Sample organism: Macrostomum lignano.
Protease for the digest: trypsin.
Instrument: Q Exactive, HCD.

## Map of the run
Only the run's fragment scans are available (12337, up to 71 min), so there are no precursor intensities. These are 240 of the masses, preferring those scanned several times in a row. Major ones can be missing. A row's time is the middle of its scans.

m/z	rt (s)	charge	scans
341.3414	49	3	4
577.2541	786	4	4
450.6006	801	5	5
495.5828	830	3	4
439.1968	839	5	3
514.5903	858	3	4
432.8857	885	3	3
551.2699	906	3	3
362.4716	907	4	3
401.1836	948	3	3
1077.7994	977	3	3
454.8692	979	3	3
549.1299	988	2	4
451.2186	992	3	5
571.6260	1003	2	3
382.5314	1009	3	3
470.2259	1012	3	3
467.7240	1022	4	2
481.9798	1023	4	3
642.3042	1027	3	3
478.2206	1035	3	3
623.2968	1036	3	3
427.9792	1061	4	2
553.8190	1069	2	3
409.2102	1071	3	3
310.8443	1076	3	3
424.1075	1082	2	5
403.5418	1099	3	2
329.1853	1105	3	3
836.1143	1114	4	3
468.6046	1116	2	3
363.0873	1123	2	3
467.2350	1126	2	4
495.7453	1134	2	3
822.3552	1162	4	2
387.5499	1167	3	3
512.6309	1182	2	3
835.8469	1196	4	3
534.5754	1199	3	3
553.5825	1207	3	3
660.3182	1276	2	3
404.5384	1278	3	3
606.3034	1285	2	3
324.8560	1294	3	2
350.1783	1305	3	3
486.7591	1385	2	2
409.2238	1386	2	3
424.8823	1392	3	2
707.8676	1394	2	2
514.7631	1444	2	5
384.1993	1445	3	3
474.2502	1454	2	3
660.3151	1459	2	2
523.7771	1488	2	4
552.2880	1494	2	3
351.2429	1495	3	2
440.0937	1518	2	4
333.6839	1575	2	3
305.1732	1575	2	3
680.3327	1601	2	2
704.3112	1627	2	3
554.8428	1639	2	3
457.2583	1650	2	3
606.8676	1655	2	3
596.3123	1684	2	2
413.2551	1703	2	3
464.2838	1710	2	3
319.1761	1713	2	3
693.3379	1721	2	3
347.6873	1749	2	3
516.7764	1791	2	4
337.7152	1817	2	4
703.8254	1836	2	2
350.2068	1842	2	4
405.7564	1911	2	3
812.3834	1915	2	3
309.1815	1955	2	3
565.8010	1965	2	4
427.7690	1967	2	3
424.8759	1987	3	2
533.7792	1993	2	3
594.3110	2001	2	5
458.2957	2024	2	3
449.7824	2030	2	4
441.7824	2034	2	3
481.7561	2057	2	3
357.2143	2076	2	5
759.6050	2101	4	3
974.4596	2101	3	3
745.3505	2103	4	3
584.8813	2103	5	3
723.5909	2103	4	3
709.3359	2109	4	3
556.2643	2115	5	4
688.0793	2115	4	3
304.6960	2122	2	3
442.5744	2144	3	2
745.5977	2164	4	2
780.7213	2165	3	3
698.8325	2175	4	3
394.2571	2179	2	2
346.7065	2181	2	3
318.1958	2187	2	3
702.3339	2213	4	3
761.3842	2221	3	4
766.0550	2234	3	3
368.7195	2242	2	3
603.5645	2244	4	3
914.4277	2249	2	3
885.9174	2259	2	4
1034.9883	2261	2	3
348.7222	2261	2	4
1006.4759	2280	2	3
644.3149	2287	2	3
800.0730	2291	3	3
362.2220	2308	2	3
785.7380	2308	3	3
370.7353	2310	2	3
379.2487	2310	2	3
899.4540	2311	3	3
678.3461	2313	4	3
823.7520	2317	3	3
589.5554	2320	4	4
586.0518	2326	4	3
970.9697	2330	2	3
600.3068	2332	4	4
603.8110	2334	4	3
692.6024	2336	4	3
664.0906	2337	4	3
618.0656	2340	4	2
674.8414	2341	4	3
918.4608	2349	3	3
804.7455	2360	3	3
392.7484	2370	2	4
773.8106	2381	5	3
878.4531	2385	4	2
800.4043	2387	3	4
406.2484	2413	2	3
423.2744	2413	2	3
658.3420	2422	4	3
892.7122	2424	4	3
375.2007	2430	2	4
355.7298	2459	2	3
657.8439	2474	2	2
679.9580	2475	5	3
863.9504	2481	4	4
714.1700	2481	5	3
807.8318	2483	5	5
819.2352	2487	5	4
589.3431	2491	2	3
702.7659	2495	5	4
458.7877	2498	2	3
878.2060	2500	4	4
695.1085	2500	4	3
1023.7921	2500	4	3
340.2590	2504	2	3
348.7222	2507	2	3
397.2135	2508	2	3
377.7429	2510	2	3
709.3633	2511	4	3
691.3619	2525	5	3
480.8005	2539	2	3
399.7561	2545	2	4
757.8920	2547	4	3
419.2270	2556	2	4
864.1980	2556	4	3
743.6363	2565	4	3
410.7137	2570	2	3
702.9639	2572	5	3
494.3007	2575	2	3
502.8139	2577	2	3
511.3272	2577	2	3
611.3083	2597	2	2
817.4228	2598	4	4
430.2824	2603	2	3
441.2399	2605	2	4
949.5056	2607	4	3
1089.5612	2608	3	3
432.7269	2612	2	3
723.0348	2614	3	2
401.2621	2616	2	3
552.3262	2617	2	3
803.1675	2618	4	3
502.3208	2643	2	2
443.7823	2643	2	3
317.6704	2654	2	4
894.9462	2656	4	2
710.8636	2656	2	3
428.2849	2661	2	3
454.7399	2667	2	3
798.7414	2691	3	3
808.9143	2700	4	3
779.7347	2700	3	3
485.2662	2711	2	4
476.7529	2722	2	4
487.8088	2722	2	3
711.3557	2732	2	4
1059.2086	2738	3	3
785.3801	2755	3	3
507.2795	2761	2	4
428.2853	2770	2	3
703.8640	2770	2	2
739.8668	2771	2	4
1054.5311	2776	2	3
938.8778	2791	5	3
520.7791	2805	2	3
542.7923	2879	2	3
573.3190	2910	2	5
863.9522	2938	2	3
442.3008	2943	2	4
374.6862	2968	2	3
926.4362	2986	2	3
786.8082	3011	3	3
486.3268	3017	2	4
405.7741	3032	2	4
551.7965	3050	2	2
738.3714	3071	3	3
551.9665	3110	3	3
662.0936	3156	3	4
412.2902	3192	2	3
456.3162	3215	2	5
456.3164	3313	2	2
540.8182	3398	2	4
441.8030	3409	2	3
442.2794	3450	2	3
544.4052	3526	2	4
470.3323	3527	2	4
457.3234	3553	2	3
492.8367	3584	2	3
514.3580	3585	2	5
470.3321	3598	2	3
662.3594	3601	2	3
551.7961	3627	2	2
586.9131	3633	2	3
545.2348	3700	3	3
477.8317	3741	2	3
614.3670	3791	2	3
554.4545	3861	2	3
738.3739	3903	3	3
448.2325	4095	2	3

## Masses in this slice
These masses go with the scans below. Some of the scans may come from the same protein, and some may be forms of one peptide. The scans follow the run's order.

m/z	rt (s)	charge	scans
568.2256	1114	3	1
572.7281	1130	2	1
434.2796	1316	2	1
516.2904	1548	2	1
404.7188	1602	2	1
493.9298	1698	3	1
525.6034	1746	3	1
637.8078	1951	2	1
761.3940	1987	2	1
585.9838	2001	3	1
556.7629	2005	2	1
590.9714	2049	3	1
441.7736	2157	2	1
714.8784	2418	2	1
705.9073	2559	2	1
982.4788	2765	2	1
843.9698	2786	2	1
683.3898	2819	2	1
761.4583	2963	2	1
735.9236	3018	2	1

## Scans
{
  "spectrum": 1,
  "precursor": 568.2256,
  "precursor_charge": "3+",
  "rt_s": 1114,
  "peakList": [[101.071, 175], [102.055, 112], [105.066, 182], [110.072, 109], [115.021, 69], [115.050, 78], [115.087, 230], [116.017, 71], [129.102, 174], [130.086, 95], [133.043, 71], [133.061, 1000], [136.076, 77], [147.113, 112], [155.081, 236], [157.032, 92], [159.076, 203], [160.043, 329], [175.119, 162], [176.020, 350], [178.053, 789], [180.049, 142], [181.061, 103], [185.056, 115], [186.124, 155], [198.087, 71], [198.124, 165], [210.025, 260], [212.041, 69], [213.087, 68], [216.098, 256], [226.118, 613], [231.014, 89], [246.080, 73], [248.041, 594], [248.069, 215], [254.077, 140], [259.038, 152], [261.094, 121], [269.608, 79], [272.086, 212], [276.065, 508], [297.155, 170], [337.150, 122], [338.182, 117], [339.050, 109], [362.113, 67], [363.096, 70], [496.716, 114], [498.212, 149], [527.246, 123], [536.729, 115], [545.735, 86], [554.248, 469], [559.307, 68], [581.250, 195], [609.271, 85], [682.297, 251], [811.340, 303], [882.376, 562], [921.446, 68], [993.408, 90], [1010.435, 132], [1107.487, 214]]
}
Marked peaks: none
Putative peptide: no reliable match

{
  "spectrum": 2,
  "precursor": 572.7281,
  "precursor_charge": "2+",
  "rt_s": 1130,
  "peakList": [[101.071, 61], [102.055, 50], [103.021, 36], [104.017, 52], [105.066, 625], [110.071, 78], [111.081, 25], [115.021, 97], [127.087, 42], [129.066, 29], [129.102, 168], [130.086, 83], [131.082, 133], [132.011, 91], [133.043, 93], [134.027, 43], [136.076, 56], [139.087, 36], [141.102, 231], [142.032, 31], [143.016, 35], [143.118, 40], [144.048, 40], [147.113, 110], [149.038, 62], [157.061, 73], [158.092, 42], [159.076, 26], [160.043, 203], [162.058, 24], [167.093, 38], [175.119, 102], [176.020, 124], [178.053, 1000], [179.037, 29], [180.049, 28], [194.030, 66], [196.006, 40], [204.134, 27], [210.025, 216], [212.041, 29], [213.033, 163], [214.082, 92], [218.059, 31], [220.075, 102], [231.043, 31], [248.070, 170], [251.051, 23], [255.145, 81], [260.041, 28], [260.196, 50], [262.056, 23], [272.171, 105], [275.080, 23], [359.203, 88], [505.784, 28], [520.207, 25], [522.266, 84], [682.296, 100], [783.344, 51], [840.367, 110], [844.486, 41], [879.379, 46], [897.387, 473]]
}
Marked peaks:
175.119: y1
272.171: y2
359.203: y3
522.266: y4
682.296: y5
783.344: y6
840.367: y7
897.387: y8
248.070: b2
158.092: y1-NH3
255.145: y2-NH3
879.379: y8-H2O
520.207: y9-H2O++
220.075: a2
275.080: internal C[Carbamidomethyl]GG
133.043: immonium C(cam)
136.076: immonium Y
Putative peptide: SC[Carbamidomethyl]GGTC[Carbamidomethyl]YSPR
Est. probability: 99%
From: Uncharacterized protein (BOX15_Mlig018268g3, A0A267D9K2)

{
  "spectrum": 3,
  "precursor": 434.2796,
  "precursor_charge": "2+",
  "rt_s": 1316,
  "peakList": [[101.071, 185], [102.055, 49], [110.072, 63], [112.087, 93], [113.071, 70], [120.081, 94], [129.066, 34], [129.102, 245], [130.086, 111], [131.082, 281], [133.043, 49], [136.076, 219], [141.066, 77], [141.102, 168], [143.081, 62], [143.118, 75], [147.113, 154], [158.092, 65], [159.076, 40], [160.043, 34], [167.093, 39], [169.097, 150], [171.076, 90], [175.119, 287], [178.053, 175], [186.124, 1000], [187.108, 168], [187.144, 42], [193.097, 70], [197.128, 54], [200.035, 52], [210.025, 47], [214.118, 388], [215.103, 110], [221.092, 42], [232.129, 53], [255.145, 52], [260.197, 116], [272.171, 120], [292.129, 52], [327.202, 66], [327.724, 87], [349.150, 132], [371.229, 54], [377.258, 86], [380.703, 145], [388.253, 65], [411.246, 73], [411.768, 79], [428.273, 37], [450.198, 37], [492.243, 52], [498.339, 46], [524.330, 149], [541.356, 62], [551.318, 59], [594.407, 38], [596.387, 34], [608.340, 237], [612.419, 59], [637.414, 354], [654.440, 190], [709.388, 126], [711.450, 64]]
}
Marked peaks:
175.119: y1
272.171: y2
428.273: y3
541.356: y4
654.440: y5
327.724: y5++
214.118: b2
327.202: b3
596.387: b5
158.092: y1-NH3
255.145: y2-NH3
411.246: y3-NH3
524.330: y4-NH3
637.414: y5-NH3
186.124: a2
112.087: immonium R-NH3
Putative peptide: VNIIRPR
Est. probability: 40%
Competing matches: something else (60%)

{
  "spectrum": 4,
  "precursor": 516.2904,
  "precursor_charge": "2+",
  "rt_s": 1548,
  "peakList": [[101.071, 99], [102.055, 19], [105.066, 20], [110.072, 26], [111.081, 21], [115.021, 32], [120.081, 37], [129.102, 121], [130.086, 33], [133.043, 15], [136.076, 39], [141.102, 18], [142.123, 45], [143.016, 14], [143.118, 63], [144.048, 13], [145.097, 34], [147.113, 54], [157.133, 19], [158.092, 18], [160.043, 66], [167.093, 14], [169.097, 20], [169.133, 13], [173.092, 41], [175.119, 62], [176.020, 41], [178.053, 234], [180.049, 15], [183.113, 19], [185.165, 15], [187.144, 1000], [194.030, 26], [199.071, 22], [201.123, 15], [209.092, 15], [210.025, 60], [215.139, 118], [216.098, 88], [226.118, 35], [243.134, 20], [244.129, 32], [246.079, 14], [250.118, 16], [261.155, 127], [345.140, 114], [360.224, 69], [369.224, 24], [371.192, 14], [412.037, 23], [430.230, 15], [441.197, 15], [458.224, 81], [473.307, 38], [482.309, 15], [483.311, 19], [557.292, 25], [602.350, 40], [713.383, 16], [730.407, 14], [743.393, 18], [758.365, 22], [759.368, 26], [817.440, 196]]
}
Marked peaks:
147.113: y1
261.155: y2
360.224: y3
473.307: y4
602.350: y5
730.407: y6
817.440: y7
215.139: b2
430.230: b4
129.102: y1-H2O
130.086: y1-NH3
244.129: y2-NH3
713.383: y6-NH3
187.144: a2
183.113: internal IS-H2O
201.123: internal IS
216.098: internal SQ
243.134: internal EL
345.140: internal SQE
371.192: internal QEL
458.224: internal ISQE
101.071: immonium Q
102.055: immonium E
Putative peptide: TISQELVNK
Est. probability: 99%
From: Calmodulin (A0A1I8G2U5)

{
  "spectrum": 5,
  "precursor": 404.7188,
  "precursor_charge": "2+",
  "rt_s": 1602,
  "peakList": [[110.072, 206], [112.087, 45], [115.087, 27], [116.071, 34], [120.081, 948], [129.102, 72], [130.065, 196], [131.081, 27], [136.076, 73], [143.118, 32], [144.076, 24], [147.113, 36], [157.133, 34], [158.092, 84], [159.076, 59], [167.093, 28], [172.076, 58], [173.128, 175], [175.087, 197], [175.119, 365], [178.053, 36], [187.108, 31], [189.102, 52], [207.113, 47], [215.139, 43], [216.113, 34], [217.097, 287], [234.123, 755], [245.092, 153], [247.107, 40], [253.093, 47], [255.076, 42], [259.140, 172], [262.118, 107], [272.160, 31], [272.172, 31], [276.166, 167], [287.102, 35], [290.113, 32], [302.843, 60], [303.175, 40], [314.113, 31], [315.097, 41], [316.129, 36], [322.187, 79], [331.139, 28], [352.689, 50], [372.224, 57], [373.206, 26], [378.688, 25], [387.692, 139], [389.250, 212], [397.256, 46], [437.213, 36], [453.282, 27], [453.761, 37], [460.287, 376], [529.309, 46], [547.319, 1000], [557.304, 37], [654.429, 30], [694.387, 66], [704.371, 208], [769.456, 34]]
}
Marked peaks:
175.119: y1
276.166: y2
389.250: y3
460.287: y4
547.319: y5
694.387: y6
262.118: b2
158.092: y1-NH3
259.140: y2-NH3
372.224: y3-NH3
529.309: y5-H2O
245.092: b2-NH3
331.139: b3-H2O
234.123: a2
131.081: internal SA-CO
159.076: internal SA
215.139: internal LT
272.160: internal SAL
373.206: internal SALT
112.087: immonium R-NH3
120.081: immonium F
Putative peptide: NFSALTR
Est. probability: 99%
From: Malate dehydrogenase (A0A1I8HCV7)

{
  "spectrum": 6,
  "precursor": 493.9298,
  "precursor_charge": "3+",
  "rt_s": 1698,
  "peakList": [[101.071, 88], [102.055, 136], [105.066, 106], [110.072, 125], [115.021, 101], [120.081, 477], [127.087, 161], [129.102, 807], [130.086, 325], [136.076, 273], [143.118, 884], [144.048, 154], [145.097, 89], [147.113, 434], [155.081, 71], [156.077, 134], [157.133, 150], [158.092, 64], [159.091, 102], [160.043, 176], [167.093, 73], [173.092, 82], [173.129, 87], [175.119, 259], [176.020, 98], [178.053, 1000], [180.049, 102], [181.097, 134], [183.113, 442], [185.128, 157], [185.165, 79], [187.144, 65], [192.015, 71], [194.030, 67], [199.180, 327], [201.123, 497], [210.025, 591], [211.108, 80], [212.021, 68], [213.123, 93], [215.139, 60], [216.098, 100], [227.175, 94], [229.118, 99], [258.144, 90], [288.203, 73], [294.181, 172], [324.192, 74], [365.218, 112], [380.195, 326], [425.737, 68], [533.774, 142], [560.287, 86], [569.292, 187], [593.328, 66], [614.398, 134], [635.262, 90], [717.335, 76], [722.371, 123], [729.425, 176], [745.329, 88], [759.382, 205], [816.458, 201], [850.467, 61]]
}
Marked peaks:
147.113: y1
294.181: y2
365.218: y3
183.113: y3++
593.328: y5
722.371: y6
850.467: y7
425.737: y7++
533.774: y9++
569.292: y10++
229.118: b2
129.102: y1-H2O
130.086: y1-NH3
560.287: y10-H2O++
211.108: b2-H2O
324.192: b3-H2O
102.055: a1
201.123: a2
120.081: immonium F
Putative peptide: EVIATDKEEVAFK picked at isotope +1
Est. probability: 99%
From: Malate dehydrogenase (A0A1I8HCV7)

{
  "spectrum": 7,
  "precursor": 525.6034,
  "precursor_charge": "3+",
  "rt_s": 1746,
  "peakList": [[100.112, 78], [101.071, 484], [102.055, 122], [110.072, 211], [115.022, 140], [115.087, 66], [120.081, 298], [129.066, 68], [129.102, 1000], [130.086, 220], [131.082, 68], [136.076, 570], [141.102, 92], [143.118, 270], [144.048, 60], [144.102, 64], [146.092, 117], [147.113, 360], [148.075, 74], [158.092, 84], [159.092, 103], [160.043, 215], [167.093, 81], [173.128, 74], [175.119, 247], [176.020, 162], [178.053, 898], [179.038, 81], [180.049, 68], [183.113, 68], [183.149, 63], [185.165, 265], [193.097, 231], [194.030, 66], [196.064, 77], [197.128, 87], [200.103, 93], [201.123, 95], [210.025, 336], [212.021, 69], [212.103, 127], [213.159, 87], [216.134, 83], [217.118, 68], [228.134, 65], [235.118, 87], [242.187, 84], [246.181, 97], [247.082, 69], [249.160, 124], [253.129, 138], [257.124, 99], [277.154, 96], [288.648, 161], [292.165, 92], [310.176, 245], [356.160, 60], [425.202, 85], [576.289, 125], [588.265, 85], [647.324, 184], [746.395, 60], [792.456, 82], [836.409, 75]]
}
Marked peaks:
147.113: y1
310.176: y2
425.202: y3
588.265: y4
197.128: b2
253.129: b4++
576.289: b5
288.648: b5++
647.324: b6
746.395: b7
129.102: y1-H2O
130.086: y1-NH3
292.165: y2-H2O
257.124: internal NAA
101.071: immonium Q
110.072: immonium H
136.076: immonium Y
Putative peptide: VPH[Carbamidomethyl]NAAVQIYDYK
Est. probability: 45%
Competing matches: [Carbamidomethyl]-VPHNAAVQIYDYK (25%); something else (30%)
Positional isomers that this scan does not fully resolve.
From: Major vault protein (A0A1I8JD39), if the peptide is right

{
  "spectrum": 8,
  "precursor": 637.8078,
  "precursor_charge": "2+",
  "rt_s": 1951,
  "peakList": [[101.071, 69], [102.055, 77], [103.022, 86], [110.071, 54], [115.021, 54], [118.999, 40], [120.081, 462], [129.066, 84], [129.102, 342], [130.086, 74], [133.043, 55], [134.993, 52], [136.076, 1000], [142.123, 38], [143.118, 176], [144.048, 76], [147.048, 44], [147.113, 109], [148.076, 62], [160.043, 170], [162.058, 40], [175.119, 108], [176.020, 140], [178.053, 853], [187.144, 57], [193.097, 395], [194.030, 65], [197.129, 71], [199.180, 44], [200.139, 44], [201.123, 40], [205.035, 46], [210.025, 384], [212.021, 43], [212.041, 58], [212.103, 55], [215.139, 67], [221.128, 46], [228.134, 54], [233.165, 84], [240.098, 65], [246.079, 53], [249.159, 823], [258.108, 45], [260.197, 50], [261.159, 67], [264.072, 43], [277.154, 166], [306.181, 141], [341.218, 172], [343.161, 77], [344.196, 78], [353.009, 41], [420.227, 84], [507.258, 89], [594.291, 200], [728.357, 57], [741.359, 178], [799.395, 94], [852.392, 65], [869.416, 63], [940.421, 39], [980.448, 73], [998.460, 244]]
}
Marked peaks:
147.113: y1
260.197: y2
420.227: y3
507.258: y4
594.291: y5
741.359: y6
869.416: y7
998.460: y8
277.154: b2
129.102: y1-H2O
130.086: y1-NH3
852.392: y7-NH3
980.448: y8-H2O
249.159: a2
240.098: internal EQ-H2O
258.108: internal EQ
101.071: immonium Q
102.055: immonium E
120.081: immonium F
133.043: immonium C(cam)
136.076: immonium Y
Putative peptide: YIEQFSSC[Carbamidomethyl]LK
Est. probability: 99%
From: Calmodulin (A0A1I8G2U5)

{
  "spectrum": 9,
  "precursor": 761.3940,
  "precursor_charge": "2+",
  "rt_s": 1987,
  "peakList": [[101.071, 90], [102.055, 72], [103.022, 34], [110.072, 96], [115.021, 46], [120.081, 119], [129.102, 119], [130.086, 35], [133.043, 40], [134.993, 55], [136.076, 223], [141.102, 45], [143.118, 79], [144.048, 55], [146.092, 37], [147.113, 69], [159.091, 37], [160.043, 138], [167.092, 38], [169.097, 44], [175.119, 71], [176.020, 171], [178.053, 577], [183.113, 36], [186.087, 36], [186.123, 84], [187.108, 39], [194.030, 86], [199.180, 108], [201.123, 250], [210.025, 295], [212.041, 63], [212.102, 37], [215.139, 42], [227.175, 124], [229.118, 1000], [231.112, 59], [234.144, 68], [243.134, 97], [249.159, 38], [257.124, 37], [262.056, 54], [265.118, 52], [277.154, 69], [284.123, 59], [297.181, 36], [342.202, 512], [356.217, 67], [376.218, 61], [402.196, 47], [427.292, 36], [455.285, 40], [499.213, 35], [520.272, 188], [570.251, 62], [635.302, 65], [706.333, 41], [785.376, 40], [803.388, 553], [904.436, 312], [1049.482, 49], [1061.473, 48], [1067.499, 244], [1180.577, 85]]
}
Marked peaks:
147.113: y1
234.144: y2
376.218: y4
520.272: y6
635.302: y7
706.333: y8
803.388: y9
402.196: y9++
904.436: y10
1067.499: y11
1180.577: y12
229.118: b2
342.202: b3
455.285: b4
129.102: y1-H2O
130.086: y1-NH3
785.376: y9-H2O
1049.482: y11-H2O
201.123: a2
427.292: a4
141.102: internal PA-CO
169.097: internal PA
199.180: internal LL-CO
215.139: internal EL-CO
227.175: internal LL
243.134: internal EL
249.159: internal LY-CO
265.118: internal YT
277.154: internal LY
284.123: internal PAD
356.217: internal ELL
499.213: internal PADGSA
102.055: immonium E
136.076: immonium Y
Putative peptide: VELLYTPADGSAASK
Est. probability: 99%
From: isocitrate dehydrogenase (NADP(+)) (A0A1I8IEN0)

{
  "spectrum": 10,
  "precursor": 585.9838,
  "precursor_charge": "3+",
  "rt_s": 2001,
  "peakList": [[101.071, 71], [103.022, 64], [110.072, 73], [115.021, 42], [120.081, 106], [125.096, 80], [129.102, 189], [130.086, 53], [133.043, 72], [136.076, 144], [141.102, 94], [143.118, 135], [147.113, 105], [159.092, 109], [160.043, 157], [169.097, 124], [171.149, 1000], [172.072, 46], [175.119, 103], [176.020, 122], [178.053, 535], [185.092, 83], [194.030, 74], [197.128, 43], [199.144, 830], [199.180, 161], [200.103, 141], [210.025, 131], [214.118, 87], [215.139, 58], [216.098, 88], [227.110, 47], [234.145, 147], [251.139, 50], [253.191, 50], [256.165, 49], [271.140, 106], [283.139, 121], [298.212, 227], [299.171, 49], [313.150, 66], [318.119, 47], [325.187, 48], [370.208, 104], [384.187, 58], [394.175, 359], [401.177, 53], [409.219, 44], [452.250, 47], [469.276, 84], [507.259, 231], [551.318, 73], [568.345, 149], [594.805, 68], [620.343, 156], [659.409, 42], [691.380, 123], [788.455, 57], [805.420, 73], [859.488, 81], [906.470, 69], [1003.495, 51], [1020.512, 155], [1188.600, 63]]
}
Marked peaks:
147.113: y1
234.145: y2
394.175: y3
507.259: y4
620.343: y5
691.380: y6
805.420: y7
906.470: y8
1020.512: y9
1188.600: y11
594.805: y11++
199.144: b2
298.212: b3
568.345: b6
129.102: y1-H2O
130.086: y1-NH3
1003.495: y9-NH3
551.318: b6-NH3
171.149: a2
141.102: internal PA-CO
169.097: internal PA
172.072: internal GN
216.098: internal NT
256.165: internal VVG
271.140: internal VGN
283.139: internal NPA
299.171: internal NAL
370.208: internal VVGN
384.187: internal PANT
401.177: internal ANTN
133.043: immonium C(cam)
Putative peptide: VVVVGNPANTNALIC[Carbamidomethyl]SK
Est. probability: 99%
From: Malate dehydrogenase (A0A1I8HCV7)

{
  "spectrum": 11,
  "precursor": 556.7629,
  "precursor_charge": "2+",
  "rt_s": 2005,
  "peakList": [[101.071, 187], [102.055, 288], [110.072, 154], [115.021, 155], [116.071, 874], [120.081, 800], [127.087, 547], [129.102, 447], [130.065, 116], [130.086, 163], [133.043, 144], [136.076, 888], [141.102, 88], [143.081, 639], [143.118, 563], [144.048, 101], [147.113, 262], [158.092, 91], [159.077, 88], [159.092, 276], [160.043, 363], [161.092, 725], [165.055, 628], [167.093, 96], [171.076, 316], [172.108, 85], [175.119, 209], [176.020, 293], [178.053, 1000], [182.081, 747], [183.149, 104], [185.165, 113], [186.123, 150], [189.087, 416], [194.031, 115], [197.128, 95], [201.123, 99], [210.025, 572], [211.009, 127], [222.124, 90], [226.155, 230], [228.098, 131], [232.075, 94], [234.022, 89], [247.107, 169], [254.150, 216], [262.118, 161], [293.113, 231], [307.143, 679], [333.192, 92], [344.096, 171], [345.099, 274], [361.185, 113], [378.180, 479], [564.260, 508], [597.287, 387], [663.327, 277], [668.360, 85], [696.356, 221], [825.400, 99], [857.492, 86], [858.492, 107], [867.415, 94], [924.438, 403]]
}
Marked peaks:
147.113: y1
307.143: y2
378.180: y3
564.260: y4
663.327: y5
867.415: y7
924.438: y8
189.087: b2
129.102: y1-H2O
130.086: y1-NH3
171.076: b2-H2O
228.098: b3-H2O
161.092: a2
262.118: internal GGF
361.185: internal GGFV
120.081: immonium F
133.043: immonium C(cam)
159.092: immonium W
Putative peptide: STGGFVWAC[Carbamidomethyl]K
Est. probability: 99%
From: isocitrate dehydrogenase (NADP(+)) (A0A1I8IEN0)

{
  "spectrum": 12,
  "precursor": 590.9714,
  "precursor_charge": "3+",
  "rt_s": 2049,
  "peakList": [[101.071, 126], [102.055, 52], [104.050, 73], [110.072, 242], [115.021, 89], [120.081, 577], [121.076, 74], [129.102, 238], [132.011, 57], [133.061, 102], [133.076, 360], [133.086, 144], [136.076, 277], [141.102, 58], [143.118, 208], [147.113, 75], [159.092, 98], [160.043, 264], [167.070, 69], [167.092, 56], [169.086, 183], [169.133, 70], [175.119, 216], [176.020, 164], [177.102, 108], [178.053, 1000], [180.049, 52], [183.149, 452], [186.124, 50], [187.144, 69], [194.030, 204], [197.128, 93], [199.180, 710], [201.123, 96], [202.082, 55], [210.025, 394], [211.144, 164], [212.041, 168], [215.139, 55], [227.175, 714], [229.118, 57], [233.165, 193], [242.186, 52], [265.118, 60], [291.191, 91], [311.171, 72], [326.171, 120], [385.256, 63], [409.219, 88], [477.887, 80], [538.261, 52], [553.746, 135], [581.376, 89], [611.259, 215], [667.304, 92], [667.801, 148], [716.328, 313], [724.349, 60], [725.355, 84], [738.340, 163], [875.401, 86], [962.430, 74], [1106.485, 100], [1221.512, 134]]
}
Marked peaks:
175.119: y1
409.219: y3
538.261: y4
667.304: y5
738.340: y6
875.401: y7
962.430: y8
1106.485: y10
553.746: y10++
1221.512: y11
611.259: y11++
667.801: y12++
716.328: y13++
477.887: y13+++
227.175: b2
199.180: a2
326.171: internal PLD
102.055: immonium E
110.072: immonium H
136.076: immonium Y
Putative peptide: ILIPLDGSSHAEEAYR
Est. probability: 99%
From: Usp domain-containing protein (A0A1I8HA76)

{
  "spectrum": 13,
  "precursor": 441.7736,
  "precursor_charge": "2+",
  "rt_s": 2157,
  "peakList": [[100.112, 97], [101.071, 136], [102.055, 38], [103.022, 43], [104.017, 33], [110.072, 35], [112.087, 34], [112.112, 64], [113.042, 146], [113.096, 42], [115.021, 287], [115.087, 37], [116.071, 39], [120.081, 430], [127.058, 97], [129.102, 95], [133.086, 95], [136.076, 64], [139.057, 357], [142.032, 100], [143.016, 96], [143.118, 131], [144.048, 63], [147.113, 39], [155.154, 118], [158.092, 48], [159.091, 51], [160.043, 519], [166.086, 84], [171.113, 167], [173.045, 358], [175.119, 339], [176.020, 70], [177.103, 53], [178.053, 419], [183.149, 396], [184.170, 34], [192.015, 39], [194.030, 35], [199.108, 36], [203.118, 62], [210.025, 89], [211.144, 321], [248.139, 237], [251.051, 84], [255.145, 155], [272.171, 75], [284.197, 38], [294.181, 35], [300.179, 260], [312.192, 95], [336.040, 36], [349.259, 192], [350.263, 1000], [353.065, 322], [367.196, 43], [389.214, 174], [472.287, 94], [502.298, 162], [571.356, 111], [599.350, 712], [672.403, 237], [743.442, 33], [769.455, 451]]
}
Marked peaks:
175.119: y1
389.214: y3
502.298: y4
599.350: y5
300.179: y5++
769.455: y7
171.113: b2
284.197: b3
158.092: y1-NH3
143.118: a2
112.087: immonium R-NH3
Putative peptide: LGLPLVDR
Est. probability: 99%
From: NADH dehydrogenase [ubiquinone] 1 beta subcomplex subunit 11, mitochondrial (BOX15_Mlig029159g1, A0A267FWM7)

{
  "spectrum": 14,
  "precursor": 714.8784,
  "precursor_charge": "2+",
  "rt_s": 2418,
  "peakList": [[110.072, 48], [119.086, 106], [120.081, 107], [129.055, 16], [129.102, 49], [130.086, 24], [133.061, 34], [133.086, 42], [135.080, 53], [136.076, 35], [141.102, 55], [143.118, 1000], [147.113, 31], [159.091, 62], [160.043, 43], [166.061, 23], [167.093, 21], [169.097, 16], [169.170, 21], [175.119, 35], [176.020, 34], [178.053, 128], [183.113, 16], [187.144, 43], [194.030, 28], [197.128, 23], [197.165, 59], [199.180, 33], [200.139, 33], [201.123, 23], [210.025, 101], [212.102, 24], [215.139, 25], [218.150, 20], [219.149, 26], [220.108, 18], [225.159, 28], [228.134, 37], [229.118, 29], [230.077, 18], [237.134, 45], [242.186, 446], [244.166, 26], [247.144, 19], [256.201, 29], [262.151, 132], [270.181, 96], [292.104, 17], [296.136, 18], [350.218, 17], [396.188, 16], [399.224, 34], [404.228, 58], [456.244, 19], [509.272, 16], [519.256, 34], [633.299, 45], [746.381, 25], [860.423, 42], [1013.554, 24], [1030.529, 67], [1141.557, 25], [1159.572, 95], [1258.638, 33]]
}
Marked peaks:
147.113: y1
218.150: y2
404.228: y3
519.256: y4
633.299: y5
746.381: y6
860.423: y7
1030.529: y9
1159.572: y10
1258.638: y11
270.181: b2
399.224: b3
456.244: b4
129.102: y1-H2O
130.086: y1-NH3
200.139: y2-H2O
201.123: y2-NH3
1141.557: y10-H2O
143.118: a1
242.186: a2
228.134: internal LN
229.118: internal VE
230.077: internal ND
159.091: immonium W
Putative peptide: [Carbamidomethyl]-IVEGLNLNDWAK
Est. probability: 90%
From: Malate dehydrogenase (A0A1I8HCV7)

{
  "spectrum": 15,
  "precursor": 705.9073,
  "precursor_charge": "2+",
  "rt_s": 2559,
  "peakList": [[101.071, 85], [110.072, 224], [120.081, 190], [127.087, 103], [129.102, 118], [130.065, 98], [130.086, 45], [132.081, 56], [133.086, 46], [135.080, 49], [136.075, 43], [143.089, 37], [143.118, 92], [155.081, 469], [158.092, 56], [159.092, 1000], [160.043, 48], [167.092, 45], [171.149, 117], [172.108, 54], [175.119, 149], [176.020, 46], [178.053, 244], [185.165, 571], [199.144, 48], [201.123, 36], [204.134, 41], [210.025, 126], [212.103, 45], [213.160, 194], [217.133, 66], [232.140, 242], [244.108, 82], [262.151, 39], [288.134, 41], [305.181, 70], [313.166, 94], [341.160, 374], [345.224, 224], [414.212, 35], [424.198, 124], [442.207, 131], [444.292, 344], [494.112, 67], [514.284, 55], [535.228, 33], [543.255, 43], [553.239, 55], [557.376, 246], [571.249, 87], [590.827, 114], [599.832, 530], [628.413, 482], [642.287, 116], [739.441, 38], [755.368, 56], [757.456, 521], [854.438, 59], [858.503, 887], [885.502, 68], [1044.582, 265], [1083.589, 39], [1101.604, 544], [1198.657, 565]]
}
Marked peaks:
175.119: y1
232.140: y2
345.224: y3
444.292: y4
557.376: y5
628.413: y6
757.456: y7
858.503: y8
1044.582: y9
1101.604: y10
1198.657: y11
599.832: y11++
213.160: b2
854.438: b8
158.092: y1-NH3
739.441: y7-H2O
514.284: y9-NH3++
1083.589: y10-H2O
590.827: y11-H2O++
185.165: a2
127.087: internal PG-CO
155.081: internal PG
244.108: internal GW
288.134: internal WT
341.160: internal PGW
442.207: internal PGWT
571.249: internal PGWTE
642.287: internal PGWTEA
159.092: immonium W
Putative peptide: LVPGWTEAIVIGR
Est. probability: 99%
From: isocitrate dehydrogenase (NADP(+)) (A0A1I8IEN0)

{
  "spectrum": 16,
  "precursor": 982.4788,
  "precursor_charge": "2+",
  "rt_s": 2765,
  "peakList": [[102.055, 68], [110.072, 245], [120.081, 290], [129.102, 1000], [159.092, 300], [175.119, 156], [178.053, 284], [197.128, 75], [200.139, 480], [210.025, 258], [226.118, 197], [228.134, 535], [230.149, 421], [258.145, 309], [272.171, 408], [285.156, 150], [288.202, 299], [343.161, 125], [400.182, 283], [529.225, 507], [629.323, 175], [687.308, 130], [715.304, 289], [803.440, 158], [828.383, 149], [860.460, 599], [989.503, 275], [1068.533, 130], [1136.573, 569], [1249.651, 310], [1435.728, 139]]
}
Marked peaks:
175.119: y1
272.171: y2
803.440: y7
860.460: y8
989.503: y9
1136.573: y10
1249.651: y11
1435.728: y12
228.134: b2
285.156: b3
400.182: b4
529.225: b5
715.304: b6
828.383: b7
129.102: a1
200.139: a2
687.308: a6
102.055: immonium E
120.081: immonium F
159.092: immonium W
Putative peptide: [Carbamidomethyl]-VAGDEWLFEGPGTYLPR
Est. probability: 75%
Competing matches: something else (25%)
From: Major vault protein (A0A1I8JD39), if the peptide is right

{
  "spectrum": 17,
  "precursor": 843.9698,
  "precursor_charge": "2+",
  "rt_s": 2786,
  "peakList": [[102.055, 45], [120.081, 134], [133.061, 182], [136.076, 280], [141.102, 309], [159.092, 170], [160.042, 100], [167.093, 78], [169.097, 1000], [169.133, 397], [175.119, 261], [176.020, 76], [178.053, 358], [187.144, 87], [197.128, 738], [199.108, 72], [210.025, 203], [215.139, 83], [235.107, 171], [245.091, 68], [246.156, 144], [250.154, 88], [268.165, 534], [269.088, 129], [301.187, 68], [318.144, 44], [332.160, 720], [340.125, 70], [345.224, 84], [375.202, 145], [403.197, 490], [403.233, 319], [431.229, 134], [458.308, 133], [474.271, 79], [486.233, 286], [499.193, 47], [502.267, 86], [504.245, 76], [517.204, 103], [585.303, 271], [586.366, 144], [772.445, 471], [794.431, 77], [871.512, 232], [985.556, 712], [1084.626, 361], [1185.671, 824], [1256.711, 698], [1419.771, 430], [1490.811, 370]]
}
Marked peaks:
175.119: y1
246.156: y2
345.224: y3
458.308: y4
586.366: y5
772.445: y6
871.512: y7
985.556: y8
1084.626: y9
1185.671: y10
1256.711: y11
1419.771: y12
1490.811: y13
794.431: y14++
197.128: b2
268.165: b3
431.229: b4
502.267: b5
250.154: b3-H2O
585.303: b6-H2O
169.133: a2
403.233: a4
474.271: a5
141.102: internal PA-CO
169.097: internal PA
235.107: internal AY
332.160: internal PAY
403.197: internal PAYA
504.245: internal PAYAT
136.076: immonium Y
159.092: immonium W
Putative peptide: VPAYATVNVWQLVAR
Est. probability: 99%
From: Uncharacterized protein (BOX15_Mlig014210g2, A0A267G8R5)

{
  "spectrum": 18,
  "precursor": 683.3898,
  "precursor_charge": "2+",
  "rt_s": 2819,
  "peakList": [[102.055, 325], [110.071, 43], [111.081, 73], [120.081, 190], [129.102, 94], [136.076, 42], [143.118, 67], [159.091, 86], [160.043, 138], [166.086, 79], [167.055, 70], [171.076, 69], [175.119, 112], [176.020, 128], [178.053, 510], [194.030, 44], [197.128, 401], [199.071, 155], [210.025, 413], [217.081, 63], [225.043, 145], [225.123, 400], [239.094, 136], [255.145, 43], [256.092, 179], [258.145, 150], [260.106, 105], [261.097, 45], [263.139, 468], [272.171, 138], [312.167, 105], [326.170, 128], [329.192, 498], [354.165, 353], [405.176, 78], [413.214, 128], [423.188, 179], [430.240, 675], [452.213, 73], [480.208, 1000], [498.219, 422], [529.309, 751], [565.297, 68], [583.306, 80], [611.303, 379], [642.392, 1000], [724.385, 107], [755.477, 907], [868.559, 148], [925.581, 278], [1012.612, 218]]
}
Marked peaks:
175.119: y1
272.171: y2
329.192: y3
430.240: y4
529.309: y5
642.392: y6
755.477: y7
868.559: y8
925.581: y9
1012.612: y10
225.123: b2
354.165: b3
498.219: b5
611.303: b6
724.385: b7
255.145: y2-NH3
312.167: y3-NH3
413.214: y4-NH3
423.188: b4-H2O
480.208: b5-H2O
197.128: a2
326.170: a3
583.306: a6
199.071: internal ES-H2O
217.081: internal ES
258.145: internal SGL
102.055: immonium E
Putative peptide: [Gln->pyro-Glu]-QLESGLLLVTGPR
Est. probability: 99%
From: Large ribosomal subunit protein eL6 (A0A1I8J7E8)

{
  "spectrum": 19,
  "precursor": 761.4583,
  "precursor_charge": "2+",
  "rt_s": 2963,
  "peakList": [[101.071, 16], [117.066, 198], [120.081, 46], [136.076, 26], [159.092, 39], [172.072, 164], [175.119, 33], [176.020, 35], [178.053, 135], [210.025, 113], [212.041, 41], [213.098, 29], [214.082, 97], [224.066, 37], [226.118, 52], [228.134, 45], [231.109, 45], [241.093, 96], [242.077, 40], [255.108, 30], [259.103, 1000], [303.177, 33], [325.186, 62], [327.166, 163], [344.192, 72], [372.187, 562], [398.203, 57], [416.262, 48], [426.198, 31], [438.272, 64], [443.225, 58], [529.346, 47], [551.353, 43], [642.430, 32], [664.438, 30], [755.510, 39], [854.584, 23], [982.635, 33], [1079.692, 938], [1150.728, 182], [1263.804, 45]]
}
Marked peaks:
175.119: y1
303.177: y3
416.262: y4
529.346: y5
642.430: y6
755.510: y7
854.584: y8
982.635: y10
1079.692: y11
1150.728: y12
1263.804: y13
259.103: b2
372.187: b3
443.225: b4
241.093: b2-H2O
242.077: b2-NH3
426.198: b4-NH3
117.066: a1
231.109: a2
344.192: a3
226.118: internal APG
228.134: internal NL
325.186: internal PGAV
438.272: internal PGAVL
551.353: internal PGAVLI
Putative peptide: [Carbamidomethyl]-SNLAPGAVLILLAGR
Est. probability: 70%
Competing matches: something else (30%)
From: Large ribosomal subunit protein eL6 (A0A1I8J7E8), if the peptide is right

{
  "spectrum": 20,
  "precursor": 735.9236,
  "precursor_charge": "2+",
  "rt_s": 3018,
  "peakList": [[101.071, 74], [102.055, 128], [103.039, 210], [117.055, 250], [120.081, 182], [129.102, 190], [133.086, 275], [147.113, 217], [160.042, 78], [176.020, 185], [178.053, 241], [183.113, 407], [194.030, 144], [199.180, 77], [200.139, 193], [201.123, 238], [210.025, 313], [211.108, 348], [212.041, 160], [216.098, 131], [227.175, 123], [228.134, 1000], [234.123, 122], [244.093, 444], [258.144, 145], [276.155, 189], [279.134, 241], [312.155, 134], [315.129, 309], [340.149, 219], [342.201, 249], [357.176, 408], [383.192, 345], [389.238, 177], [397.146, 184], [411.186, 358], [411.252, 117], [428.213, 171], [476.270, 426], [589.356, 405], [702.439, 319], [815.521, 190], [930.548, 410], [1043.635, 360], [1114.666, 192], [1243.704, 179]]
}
Marked peaks:
147.113: y1
276.155: y2
389.238: y3
476.270: y4
589.356: y5
702.439: y6
815.521: y7
930.548: y8
1043.635: y9
1114.666: y10
1243.704: y11
228.134: b2
357.176: b3
428.213: b4
129.102: y1-H2O
258.144: y2-H2O
211.108: b2-NH3
340.149: b3-NH3
411.186: b4-NH3
200.139: a2
183.113: internal LS-H2O
199.180: internal LI-CO
201.123: internal LS
216.098: internal NE-CO
227.175: internal LI
244.093: internal NE
315.129: internal NEA
342.201: internal LDL
102.055: immonium E
Putative peptide: LNEALDLILSLEK
Est. probability: 99%
From: PCI domain-containing protein (BOX15_Mlig025913g1, A0A267H7K1)

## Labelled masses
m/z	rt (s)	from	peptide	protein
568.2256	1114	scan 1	no label	-
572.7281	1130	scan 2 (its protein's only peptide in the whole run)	SC[Carbamidomethyl]GGTC[Carbamidomethyl]YSPR	Uncharacterized protein (A0A267D9K2) (rests on one peptide)
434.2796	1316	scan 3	VNIIRPR (only a guess)	-
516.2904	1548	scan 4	TISQELVNK	Calmodulin (A0A1I8G2U5)
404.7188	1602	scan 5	NFSALTR	Malate dehydrogenase (A0A1I8HCV7)
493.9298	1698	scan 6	EVIATDKEEVAFK picked at isotope +1	Malate dehydrogenase (A0A1I8HCV7)
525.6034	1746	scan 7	VPH[Carbamidomethyl]NAAVQIYDYK (only a guess)	Major vault protein (A0A1I8JD39), if the peptide is right
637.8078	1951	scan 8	YIEQFSSC[Carbamidomethyl]LK	Calmodulin (A0A1I8G2U5)
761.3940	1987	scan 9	VELLYTPADGSAASK	isocitrate dehydrogenase (NADP(+)) (A0A1I8IEN0)
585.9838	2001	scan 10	VVVVGNPANTNALIC[Carbamidomethyl]SK	Malate dehydrogenase (A0A1I8HCV7)
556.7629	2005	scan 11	STGGFVWAC[Carbamidomethyl]K	isocitrate dehydrogenase (NADP(+)) (A0A1I8IEN0)
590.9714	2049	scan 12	ILIPLDGSSHAEEAYR	Usp domain-containing protein (A0A1I8HA76)
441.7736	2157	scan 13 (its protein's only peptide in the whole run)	LGLPLVDR	NADH dehydrogenase [ubiquinone] 1 beta subcomplex subunit 11, mitochondrial (A0A267FWM7) (rests on one peptide)
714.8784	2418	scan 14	[Carbamidomethyl]-IVEGLNLNDWAK	Malate dehydrogenase (A0A1I8HCV7)
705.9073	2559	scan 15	LVPGWTEAIVIGR	isocitrate dehydrogenase (NADP(+)) (A0A1I8IEN0)
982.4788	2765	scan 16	[Carbamidomethyl]-VAGDEWLFEGPGTYLPR (uncertain)	Major vault protein (A0A1I8JD39), if the peptide is right
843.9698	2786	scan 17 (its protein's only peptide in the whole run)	VPAYATVNVWQLVAR	Uncharacterized protein (A0A267G8R5) (rests on one peptide)
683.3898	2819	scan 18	[Gln->pyro-Glu]-QLESGLLLVTGPR	Large ribosomal subunit protein eL6 (A0A1I8J7E8)
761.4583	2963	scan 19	[Carbamidomethyl]-SNLAPGAVLILLAGR (uncertain)	Large ribosomal subunit protein eL6 (A0A1I8J7E8), if the peptide is right
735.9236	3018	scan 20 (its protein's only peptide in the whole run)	LNEALDLILSLEK	PCI domain-containing protein (A0A267H7K1) (rests on one peptide)

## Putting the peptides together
- Scans 4 and 8: 2 peptides of Calmodulin (A0A1I8G2U5). These scans cover residues 991-1009 of its 1073 residues.
- Scans 5, 6, 10 and 14: 4 peptides of Malate dehydrogenase (A0A1I8HCV7). These scans cover residues 64-76, 123-139, 148-154 and 297-308 of its 331 residues.
- Scans 9, 11 and 15: 3 peptides of isocitrate dehydrogenase (NADP(+)) (A0A1I8IEN0). These scans cover residues 227-239, 259-273 and 368-377 of its 832 residues.